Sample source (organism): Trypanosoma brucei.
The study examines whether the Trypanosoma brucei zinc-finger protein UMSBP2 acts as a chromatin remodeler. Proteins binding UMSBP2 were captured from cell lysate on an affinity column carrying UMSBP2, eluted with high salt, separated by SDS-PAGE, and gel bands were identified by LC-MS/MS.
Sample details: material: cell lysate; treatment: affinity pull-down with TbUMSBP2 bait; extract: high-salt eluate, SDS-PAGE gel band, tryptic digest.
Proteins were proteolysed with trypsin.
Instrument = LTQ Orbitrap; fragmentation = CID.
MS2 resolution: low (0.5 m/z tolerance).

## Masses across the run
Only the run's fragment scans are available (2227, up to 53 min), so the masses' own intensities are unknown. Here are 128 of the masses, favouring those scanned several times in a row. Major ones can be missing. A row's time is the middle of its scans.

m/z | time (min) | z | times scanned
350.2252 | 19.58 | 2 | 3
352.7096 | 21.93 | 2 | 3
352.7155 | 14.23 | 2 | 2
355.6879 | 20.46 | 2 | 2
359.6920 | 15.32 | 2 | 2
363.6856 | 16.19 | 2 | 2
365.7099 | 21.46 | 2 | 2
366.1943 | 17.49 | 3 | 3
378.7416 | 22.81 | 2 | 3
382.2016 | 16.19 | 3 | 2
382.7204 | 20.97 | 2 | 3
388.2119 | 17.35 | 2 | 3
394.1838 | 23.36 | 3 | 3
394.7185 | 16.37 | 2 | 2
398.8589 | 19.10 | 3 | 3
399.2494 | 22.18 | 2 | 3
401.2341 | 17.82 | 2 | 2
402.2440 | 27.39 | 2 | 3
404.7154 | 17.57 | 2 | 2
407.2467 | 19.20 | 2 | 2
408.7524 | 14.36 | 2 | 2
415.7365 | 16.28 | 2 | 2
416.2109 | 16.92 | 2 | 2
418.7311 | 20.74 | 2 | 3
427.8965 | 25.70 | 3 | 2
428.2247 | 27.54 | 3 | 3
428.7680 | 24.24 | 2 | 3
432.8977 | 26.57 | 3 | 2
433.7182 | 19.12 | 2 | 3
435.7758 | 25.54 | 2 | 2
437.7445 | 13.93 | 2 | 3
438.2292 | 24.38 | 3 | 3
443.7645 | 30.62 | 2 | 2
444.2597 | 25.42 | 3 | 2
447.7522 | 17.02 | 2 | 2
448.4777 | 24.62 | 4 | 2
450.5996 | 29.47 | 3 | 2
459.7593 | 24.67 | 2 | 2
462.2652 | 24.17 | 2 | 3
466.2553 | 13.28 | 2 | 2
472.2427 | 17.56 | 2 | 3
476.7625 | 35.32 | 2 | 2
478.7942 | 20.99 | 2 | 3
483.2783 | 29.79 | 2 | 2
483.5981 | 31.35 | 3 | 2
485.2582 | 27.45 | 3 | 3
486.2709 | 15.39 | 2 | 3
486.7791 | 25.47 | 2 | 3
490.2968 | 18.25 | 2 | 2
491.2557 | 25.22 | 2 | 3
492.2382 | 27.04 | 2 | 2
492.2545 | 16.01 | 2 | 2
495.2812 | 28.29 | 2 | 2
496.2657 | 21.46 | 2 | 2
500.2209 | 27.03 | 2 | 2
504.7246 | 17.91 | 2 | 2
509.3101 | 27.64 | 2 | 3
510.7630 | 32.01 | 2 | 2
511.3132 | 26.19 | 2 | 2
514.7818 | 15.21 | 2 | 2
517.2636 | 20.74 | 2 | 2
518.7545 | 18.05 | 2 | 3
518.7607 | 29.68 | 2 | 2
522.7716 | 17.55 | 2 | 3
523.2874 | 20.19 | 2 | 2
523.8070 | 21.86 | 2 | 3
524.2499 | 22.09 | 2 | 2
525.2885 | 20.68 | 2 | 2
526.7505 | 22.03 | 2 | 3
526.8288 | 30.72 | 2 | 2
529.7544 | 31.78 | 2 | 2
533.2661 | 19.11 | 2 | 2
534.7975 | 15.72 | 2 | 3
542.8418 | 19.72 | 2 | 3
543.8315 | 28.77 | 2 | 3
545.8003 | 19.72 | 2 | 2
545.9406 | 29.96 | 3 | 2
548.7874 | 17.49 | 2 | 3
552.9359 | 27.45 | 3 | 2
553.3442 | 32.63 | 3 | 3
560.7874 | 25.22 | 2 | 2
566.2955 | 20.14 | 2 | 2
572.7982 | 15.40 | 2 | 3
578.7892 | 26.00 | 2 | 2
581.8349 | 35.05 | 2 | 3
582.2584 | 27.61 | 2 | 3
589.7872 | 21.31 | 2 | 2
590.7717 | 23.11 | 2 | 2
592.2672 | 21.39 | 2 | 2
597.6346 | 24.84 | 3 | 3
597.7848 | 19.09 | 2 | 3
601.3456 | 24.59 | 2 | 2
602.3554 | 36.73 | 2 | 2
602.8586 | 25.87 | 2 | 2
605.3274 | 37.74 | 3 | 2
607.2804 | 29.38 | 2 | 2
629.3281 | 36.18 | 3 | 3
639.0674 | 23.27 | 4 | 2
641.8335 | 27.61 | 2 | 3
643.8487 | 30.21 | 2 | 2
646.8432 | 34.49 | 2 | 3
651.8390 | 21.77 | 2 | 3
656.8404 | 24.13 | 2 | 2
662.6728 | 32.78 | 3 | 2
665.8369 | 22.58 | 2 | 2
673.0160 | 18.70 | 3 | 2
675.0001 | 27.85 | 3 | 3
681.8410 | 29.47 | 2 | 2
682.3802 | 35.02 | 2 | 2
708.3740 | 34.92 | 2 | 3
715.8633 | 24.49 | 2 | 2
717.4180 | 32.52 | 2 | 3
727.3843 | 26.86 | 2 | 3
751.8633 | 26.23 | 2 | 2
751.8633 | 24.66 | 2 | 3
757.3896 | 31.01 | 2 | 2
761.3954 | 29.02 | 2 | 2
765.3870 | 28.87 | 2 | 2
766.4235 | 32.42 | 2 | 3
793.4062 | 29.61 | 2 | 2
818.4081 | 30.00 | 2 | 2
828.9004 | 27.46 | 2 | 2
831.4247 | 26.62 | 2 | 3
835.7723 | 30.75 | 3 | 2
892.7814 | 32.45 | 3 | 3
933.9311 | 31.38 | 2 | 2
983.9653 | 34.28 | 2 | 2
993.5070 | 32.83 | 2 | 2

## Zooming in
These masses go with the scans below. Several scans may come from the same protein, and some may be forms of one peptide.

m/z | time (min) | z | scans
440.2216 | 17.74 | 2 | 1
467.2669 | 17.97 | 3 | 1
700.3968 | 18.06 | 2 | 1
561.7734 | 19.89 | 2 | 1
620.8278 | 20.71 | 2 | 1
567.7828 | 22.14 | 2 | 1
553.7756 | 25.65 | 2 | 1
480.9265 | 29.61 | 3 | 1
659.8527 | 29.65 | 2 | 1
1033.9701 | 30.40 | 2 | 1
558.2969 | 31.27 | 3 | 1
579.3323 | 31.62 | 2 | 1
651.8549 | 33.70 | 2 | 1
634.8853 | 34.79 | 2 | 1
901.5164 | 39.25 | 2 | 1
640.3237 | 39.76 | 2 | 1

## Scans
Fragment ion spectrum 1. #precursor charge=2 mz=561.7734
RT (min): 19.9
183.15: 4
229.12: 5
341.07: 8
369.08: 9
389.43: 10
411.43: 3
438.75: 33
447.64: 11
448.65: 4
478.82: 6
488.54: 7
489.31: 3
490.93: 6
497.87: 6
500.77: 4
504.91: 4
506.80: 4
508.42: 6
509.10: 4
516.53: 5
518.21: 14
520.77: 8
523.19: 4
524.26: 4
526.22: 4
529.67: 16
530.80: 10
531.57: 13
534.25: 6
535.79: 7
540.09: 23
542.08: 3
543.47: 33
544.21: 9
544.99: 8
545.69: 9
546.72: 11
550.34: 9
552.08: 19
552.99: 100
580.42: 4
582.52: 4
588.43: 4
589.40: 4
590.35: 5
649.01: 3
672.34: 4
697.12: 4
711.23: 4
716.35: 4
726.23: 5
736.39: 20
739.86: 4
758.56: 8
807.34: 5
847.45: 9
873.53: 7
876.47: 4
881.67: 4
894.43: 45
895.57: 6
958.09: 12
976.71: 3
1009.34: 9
Annotated peaks:
389.43,y3
518.21,y4
589.40,y5
736.39,y6
807.34,y7
894.43,y8
447.64,y8 2+
1009.34,y9
229.12,b2
534.25,b5
847.45,b8
876.47,y8-H2O
438.75,y8-H2O 2+
716.35,b7-H2O
369.08,b4-H2O or y6 2+
552.99,precursor-H2O 2+
895.57,y8 M+1
Top hit: IDSAM[Oxidation]AELEK, probability 0.99

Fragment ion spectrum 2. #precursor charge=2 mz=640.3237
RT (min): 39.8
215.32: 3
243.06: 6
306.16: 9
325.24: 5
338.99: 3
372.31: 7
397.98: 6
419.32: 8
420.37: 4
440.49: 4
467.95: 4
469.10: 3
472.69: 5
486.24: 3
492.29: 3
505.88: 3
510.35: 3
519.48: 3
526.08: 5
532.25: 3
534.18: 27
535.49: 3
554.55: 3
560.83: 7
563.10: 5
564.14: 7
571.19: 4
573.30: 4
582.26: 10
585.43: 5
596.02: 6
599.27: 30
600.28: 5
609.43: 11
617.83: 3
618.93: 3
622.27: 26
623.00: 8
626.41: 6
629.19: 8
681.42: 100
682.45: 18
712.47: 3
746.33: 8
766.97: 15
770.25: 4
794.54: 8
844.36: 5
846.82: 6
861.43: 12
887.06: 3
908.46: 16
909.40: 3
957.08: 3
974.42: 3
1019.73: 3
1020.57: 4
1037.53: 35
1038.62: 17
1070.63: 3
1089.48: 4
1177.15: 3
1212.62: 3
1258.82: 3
Annotated peaks:
306.16,y2
419.32,y3
534.18,y4
681.42,y5
794.54,y6
908.46,y7
1037.53,y8
243.06,b2
372.31,b3
486.24,b4
599.27,b5
746.33,b6
861.43,b7
974.42,b8
1020.57,y8-NH3
582.26,b5-NH3
844.36,b7-NH3
600.28,b5 M+1
682.45,y5 M+1
909.40,y7 M+1
1038.62,y8 M+1
Top hit: LEENIFDLMR, probability 0.99

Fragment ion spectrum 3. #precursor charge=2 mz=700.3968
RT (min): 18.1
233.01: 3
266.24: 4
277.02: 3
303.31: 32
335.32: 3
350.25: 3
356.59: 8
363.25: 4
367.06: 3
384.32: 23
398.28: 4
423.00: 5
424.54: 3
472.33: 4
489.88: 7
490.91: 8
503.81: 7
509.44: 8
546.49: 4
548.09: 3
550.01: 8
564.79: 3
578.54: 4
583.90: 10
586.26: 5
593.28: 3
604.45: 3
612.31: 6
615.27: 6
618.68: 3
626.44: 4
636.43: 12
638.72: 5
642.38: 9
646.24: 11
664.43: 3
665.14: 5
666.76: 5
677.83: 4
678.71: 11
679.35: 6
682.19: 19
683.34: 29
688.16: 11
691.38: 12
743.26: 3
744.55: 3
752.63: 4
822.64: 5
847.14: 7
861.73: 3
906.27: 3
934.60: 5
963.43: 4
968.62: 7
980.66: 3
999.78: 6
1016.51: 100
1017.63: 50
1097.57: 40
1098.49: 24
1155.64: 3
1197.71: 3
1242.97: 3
Annotated peaks:
303.31,y2
363.25,y6 2+
1016.51,y9
384.32,b3
968.62,b9
1097.57,b10
1155.64,y10-NH3
1197.71,a11
691.38,precursor-H2O 2+
1017.63,y9 M+1
1098.49,b10 M+1
Top hit: VQRPPPPPVEQR, probability 0.90

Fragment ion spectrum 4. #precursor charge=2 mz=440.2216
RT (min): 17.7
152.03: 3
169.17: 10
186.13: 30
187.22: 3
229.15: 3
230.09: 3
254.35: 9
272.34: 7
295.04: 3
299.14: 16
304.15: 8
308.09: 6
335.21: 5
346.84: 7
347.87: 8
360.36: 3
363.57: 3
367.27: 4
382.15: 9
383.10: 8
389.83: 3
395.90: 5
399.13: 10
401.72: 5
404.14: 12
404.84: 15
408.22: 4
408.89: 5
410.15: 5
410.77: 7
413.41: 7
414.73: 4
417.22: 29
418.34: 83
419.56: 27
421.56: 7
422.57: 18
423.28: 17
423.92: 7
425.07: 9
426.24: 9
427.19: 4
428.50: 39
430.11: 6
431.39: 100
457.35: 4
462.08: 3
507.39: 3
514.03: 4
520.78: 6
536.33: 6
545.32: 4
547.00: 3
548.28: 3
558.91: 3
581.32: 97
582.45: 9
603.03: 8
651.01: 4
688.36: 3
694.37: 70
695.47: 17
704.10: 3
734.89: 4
Annotated peaks:
304.15,y2
418.34,y3
581.32,y4
694.37,y5
404.84,y6 2+
186.13,b2
299.14,b3
169.17,b2-NH3
688.36,b6-NH3
548.28,a5
431.39,precursor-H2O 2+
582.45,y4 M+1
695.47,y5 M+1
Top hit: ANLYNER, probability 0.98

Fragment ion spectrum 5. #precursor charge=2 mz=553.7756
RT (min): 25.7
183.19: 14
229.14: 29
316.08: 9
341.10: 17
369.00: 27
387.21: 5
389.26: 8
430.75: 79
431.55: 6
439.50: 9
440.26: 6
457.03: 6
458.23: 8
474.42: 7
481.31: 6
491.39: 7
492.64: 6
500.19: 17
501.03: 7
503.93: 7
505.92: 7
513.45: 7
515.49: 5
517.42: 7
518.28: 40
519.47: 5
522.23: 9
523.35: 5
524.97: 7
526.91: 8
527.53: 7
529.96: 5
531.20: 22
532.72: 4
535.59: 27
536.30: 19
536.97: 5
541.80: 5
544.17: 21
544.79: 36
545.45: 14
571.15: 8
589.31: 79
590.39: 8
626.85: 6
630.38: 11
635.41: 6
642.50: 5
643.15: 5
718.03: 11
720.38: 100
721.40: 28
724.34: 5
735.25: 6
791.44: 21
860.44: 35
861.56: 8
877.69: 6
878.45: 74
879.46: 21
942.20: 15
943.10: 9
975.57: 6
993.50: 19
Against scan 1, this peptide measures about 16.00 Da lighter. Shared peaks include scan 1's b2, y3 and y5. Shifted by that mass: that scan's y6 to 720.38, y7 to 791.44, y8 to 878.45, y9 to 993.50.
Annotated peaks:
389.26,y3
589.31,y5
720.38,y6
791.44,y7
878.45,y8
993.50,y9
229.14,b2
316.08,b3
387.21,b4
430.75,y8-H2O 2+
500.19,b5-H2O
518.28,y4 or b5
544.79,precursor-H2O 2+
501.03,b5-H2O M+1
590.39,y5 M+1
721.40,y6 M+1
879.46,y8 M+1
Top hit: IDSAMAELEK, probability 0.99

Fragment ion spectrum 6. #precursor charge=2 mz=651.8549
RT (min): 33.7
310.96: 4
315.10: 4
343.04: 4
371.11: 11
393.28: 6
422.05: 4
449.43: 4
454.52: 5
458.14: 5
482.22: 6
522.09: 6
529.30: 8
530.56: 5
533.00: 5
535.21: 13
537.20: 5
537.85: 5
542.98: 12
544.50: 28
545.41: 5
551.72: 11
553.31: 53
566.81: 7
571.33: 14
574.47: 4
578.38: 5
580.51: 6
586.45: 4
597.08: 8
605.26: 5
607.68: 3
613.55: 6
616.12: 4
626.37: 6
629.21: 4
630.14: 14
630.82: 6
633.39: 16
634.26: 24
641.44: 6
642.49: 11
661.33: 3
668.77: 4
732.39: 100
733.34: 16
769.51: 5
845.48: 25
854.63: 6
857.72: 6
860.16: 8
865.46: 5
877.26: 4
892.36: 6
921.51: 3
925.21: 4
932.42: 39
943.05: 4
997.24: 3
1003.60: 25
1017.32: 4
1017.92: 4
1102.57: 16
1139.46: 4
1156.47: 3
Annotated peaks:
393.28,y3
522.09,y4
732.39,y6
845.48,y7
932.42,y8
1003.60,y9
1102.57,y10
551.72,y10 2+
371.11,b4
571.33,b6
542.98,y10-H2O 2+
553.31,b6-H2O
733.34,y6 M+1
Top hit: SIVASIPLEDMK, probability 0.99

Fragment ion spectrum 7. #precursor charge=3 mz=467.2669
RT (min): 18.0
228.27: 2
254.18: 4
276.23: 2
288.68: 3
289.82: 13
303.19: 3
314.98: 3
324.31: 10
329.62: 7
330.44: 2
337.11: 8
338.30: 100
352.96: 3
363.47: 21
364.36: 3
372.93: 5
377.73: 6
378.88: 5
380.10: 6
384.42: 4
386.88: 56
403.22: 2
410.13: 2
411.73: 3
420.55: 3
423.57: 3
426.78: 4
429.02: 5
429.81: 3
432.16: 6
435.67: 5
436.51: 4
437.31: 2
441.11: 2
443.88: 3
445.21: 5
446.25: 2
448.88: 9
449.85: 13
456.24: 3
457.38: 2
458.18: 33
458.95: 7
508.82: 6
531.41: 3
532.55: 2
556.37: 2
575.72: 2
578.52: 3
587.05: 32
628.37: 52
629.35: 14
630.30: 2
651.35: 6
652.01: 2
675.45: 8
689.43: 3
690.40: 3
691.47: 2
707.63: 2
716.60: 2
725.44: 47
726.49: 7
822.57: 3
Annotated peaks:
303.19,y2
432.16,y3
531.41,y4
628.37,y5
725.44,y6
363.47,y6 2+
822.57,y7
587.05,y10 2+
228.27,b2
289.82,b5 2+
675.45,b6
338.30,b6 2+
386.88,b7 2+
629.35,y5 M+1
726.49,y6 M+1
Top hit: VQRPPPPPVEQR, probability 0.99

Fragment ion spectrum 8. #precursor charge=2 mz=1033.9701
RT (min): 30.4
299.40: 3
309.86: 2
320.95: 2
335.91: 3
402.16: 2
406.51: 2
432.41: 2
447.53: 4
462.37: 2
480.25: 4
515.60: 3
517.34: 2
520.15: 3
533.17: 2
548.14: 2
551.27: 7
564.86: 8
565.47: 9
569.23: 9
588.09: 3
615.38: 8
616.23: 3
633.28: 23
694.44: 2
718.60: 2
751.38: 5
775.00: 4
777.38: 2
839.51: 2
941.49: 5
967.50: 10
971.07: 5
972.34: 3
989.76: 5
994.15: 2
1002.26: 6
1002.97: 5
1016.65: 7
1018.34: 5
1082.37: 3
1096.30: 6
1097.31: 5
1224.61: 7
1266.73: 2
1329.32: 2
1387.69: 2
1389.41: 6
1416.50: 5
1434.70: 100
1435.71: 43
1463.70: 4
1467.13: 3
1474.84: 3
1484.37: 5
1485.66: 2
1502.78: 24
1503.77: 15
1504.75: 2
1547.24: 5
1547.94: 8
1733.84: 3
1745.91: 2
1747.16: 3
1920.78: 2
Annotated peaks:
565.47,y5
694.44,y6
751.38,y7
967.50,y9
1224.61,y11
1434.70,y13
1547.94,y14
1733.84,y16
520.15,b5
633.28,b6
1502.78,b14
1920.78,b18
615.38,b6-H2O
1082.37,b10-H2O
1485.66,b14-NH3
616.23,b6-H2O M+1
1435.71,y13 M+1
1503.77,b14 M+1
Top hit: ADM[Oxidation]DALPLQEESGEPFSSK, probability 0.99

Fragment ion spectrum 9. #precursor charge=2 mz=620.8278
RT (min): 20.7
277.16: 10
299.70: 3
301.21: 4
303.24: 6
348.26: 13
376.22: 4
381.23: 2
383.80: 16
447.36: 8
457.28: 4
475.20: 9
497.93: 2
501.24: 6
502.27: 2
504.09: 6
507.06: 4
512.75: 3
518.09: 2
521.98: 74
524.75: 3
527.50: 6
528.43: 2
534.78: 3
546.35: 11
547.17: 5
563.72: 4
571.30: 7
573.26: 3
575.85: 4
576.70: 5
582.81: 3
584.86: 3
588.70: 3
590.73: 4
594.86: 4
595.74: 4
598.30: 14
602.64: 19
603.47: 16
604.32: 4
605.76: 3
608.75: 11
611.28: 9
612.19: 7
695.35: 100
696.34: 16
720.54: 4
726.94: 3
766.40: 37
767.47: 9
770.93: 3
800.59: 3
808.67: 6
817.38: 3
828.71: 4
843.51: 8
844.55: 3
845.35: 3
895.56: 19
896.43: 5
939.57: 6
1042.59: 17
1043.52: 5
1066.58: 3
Annotated peaks:
303.24,y2
598.30,y5
299.70,y5 2+
695.35,y6
348.26,y6 2+
766.40,y7
383.80,y7 2+
895.56,y8
1042.59,y9
521.98,y9 2+
571.30,y10 2+
475.20,b4
546.35,b5
1066.58,b10
457.28,b4-H2O
447.36,a4
547.17,b5 M+1
696.34,y6 M+1
767.47,y7 M+1
896.43,y8 M+1
1043.52,y9 M+1
Top hit: VVFEAPASHQR, probability 0.99

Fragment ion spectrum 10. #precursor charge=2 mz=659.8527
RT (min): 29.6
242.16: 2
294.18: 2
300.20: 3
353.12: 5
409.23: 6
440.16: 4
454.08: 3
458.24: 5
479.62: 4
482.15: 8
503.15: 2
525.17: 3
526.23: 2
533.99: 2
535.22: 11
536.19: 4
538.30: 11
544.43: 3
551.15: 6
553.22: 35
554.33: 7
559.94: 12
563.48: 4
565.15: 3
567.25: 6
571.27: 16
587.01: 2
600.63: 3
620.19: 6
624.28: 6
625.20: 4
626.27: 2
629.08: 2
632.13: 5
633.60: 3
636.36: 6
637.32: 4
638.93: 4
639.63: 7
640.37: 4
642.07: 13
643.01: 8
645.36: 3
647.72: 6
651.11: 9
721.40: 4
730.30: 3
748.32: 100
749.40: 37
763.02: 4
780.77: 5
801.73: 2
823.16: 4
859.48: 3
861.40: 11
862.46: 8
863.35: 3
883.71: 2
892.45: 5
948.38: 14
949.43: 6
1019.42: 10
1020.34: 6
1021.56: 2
Relative to scan 6, the neutral mass is about 16.00 Da heavier. Recurring here: scan 6's b6. Shifted by that mass: scan 6's y3 to 409.23, y4 to 538.30, y6 to 748.32, y7 to 861.40, y8 to 948.38.
Annotated peaks:
294.18,y2
409.23,y3
538.30,y4
748.32,y6
861.40,y7
948.38,y8
1019.42,y9
559.94,y10 2+
300.20,b3
458.24,b5
571.27,b6
730.30,y6-H2O
353.12,b4-H2O
440.16,b5-H2O
553.22,b6-H2O
892.45,b9-H2O
640.37,a7
554.33,b6-H2O M+1
749.40,y6 M+1
949.43,y8 M+1
1020.34,y9 M+1
Top hit: SIVASIPLEDM[Oxidation]K, probability 0.99

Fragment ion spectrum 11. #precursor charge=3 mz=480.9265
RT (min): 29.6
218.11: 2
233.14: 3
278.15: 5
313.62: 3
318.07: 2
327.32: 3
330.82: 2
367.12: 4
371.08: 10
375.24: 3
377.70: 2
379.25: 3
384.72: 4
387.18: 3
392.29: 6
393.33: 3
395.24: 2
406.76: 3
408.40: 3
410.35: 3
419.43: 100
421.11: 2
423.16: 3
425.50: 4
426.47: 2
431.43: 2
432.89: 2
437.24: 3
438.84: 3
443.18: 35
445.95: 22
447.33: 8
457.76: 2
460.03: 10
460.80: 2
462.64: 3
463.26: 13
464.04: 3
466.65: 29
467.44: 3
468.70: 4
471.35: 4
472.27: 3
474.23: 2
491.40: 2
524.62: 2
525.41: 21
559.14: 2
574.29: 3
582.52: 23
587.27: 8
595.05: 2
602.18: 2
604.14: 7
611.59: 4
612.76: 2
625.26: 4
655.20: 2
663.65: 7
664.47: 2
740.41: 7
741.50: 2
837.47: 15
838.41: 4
Annotated peaks:
740.41,y6
371.08,y6 2+
837.47,y7
419.43,y7 2+
525.41,y9 2+
582.52,y10 2+
443.18,y11 3+
278.15,b3
392.29,b4
466.65,y8-H2O 2+
463.26,a5
741.50,y6 M+1
838.41,y7 M+1
Top hit: GGYNVIPDTVHLR, probability 0.99

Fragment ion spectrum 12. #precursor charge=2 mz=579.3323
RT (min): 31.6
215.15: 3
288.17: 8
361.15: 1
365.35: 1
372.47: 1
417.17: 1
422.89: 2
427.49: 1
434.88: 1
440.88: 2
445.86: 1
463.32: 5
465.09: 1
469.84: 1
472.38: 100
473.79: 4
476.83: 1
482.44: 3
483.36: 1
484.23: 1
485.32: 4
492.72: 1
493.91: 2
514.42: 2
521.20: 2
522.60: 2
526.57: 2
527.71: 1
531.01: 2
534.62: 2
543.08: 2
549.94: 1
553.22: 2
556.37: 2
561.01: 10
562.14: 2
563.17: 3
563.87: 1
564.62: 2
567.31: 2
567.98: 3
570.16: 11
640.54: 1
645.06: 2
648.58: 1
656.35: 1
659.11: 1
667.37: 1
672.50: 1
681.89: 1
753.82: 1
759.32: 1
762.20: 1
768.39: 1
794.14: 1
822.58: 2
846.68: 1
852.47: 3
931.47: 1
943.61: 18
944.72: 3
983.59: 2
Annotated peaks:
288.17,y2
943.61,y9
472.38,y9 2+
215.15,b2
556.37,y5-NH3
463.32,y9-H2O 2+
852.47,b9-H2O
570.16,precursor-H2O 2+
944.72,y9 M+1
Top hit: LTPSSVVADLR, probability 0.99

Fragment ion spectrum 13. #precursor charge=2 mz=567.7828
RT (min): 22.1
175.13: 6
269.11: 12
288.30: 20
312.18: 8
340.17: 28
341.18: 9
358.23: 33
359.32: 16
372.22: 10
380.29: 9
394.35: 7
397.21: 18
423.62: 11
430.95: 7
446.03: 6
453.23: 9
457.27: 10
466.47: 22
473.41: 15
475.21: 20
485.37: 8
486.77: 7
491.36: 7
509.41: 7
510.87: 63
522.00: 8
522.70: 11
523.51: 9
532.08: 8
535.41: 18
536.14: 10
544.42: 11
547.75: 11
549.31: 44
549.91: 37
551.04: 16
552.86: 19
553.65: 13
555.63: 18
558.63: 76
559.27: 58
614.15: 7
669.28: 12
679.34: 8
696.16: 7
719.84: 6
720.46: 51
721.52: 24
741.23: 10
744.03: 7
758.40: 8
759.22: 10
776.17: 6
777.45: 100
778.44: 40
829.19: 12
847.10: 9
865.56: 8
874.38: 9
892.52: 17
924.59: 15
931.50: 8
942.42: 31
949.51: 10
Annotated peaks:
175.13,y1
288.30,y2
359.32,y3
720.46,y6
777.45,y7
892.52,y8
949.51,y9
510.87,y10 2+
358.23,b5
931.50,y9-H2O
340.17,b5-H2O
397.21,b6-H2O
758.40,b9-H2O
942.42,b11-H2O
558.63,precursor-H2O 2+
721.52,y6 M+1
778.44,y7 M+1
Top hit: GGAGDGPTYALR, probability 0.99

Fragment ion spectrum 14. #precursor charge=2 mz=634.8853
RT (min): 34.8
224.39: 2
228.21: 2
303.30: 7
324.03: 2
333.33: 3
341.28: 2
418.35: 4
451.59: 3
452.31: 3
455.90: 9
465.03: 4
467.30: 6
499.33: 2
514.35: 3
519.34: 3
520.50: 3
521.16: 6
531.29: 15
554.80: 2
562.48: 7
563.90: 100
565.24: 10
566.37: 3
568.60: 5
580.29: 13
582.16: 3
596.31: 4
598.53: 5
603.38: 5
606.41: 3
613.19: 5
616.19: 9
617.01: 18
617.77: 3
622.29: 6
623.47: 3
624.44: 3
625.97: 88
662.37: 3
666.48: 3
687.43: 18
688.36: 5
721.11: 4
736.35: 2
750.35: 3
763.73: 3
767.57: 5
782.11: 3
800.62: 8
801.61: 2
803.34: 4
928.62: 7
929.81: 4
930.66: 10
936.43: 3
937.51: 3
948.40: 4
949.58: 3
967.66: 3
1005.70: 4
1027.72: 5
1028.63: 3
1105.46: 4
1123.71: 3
Annotated peaks:
303.30,y3
418.35,y4
531.29,y5
687.43,y7
800.62,y8
928.62,y9
1027.72,y10
341.28,b3
228.21,y2-H2O
455.90,y9-H2O 2+
1123.71,y11-NH3
452.31,b4-NH3
1005.70,b10-H2O
625.97,precursor-H2O 2+
688.36,y7 M+1
801.61,y8 M+1
929.81,y9 M+1
1028.63,y10 M+1
Top hit: QLVQLGVLDGVK, probability 0.99

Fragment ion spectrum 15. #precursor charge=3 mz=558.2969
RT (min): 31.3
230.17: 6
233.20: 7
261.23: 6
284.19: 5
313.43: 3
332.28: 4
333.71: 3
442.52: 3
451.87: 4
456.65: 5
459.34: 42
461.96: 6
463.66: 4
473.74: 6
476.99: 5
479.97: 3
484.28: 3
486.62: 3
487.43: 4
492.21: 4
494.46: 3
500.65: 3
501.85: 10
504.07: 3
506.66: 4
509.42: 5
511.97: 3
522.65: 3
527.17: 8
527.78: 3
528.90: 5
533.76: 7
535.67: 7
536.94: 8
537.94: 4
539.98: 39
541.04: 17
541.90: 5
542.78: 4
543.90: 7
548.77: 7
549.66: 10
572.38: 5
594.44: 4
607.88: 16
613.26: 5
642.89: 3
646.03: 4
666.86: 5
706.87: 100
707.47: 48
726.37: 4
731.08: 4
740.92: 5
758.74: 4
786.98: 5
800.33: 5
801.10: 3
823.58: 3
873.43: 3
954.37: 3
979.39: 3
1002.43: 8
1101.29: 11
Annotated peaks:
459.34,y5
572.38,y6
800.33,y8
706.87,y13 2+
261.23,b2
873.43,b7
1002.43,b8
501.85,b8 2+
1101.29,b9
607.88,b10 2+
726.37,b6-H2O
233.20,a2
Top hit: FIFQHAEEVIPSGAK, probability 0.90

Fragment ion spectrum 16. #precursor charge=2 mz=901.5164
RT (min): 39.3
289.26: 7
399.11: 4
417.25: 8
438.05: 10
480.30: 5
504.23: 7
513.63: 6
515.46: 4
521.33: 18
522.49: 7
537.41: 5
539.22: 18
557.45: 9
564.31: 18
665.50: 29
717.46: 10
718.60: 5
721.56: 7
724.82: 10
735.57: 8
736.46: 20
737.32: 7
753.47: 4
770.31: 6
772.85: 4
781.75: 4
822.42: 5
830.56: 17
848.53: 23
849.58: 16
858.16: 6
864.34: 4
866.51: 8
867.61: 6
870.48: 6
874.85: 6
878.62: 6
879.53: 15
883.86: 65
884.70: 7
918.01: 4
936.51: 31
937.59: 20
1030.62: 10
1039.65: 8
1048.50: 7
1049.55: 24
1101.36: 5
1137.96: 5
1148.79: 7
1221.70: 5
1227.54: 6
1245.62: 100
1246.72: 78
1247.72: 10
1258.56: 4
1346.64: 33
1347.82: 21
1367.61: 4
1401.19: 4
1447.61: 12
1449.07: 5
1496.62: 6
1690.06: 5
Annotated peaks:
289.26,y3
417.25,y4
564.31,y5
665.50,y6
736.46,y7
936.51,y9
1049.55,y10
1148.79,y11
1245.62,y12
1346.64,y13
1447.61,y14
724.82,y14 2+
557.45,b6
753.47,b8
866.51,b9
1137.96,b12
399.11,y4-H2O
438.05,b5-H2O
539.22,b6-H2O
735.57,b8-H2O
848.53,b9-H2O
737.32,y7 M+1
937.59,y9 M+1
1246.72,y12 M+1
1347.82,y13 M+1
Top hit: IGALTTPVLSIATFQGGR, probability 0.99

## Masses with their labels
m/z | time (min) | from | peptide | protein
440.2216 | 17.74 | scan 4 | ANLYNER | Uncharacterized protein (Q385C5)
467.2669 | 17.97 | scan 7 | VQRPPPPPVEQR | Tb08.29O9.490
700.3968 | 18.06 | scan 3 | VQRPPPPPVEQR | Tb08.29O9.490
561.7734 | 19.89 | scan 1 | IDSAM[Oxidation]AELEK | Uncharacterized protein (Q385C5)
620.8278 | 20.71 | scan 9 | VVFEAPASHQR | Uncharacterized protein (Q385C5)
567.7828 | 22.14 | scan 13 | GGAGDGPTYALR | Aminoacylase, putative (Q4GYS3)
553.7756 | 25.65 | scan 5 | IDSAMAELEK | Uncharacterized protein (Q385C5)
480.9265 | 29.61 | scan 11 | GGYNVIPDTVHLR | Aminoacylase, putative (Q4GYS3)
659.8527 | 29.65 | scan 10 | SIVASIPLEDM[Oxidation]K | Tb08.29O9.490
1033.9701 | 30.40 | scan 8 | ADM[Oxidation]DALPLQEESGEPFSSK | Aminoacylase, putative (Q4GYS3)
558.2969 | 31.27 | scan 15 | FIFQHAEEVIPSGAK | Aminoacylase, putative (Q4GYS3)
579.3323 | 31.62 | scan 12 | LTPSSVVADLR | Aminoacylase, putative (Q4GYS3)
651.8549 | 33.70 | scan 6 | SIVASIPLEDMK | Tb08.29O9.490
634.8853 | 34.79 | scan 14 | QLVQLGVLDGVK | Aminoacylase, putative (Q4GYS3)
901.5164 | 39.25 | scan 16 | IGALTTPVLSIATFQGGR | Aminoacylase, putative (Q4GYS3)
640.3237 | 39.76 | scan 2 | LEENIFDLMR | Tb08.29O9.490

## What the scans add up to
- Scans 1, 4, 5 and 9: 3 peptides of Uncharacterized protein (Tb11.02.4300, Q385C5). These scans cover residues 202-222 and 225-231 of its 441 residues.
- Scans 2, 3, 6, 7 and 10: 3 peptides of Serine/threonine-protein phosphatase 2A activator (Tb08.29O9.490, Q580F3). These scans cover residues 78-89, 105-114 and 212-223 of its 404 residues.
- Scans 8, 11, 12, 13, 14, 15 and 16: 7 peptides of Aminoacylase, putative (TB927.1.3000, Q4GYS3). These scans cover residues 55-96, 133-159 and 228-258 of its 402 residues.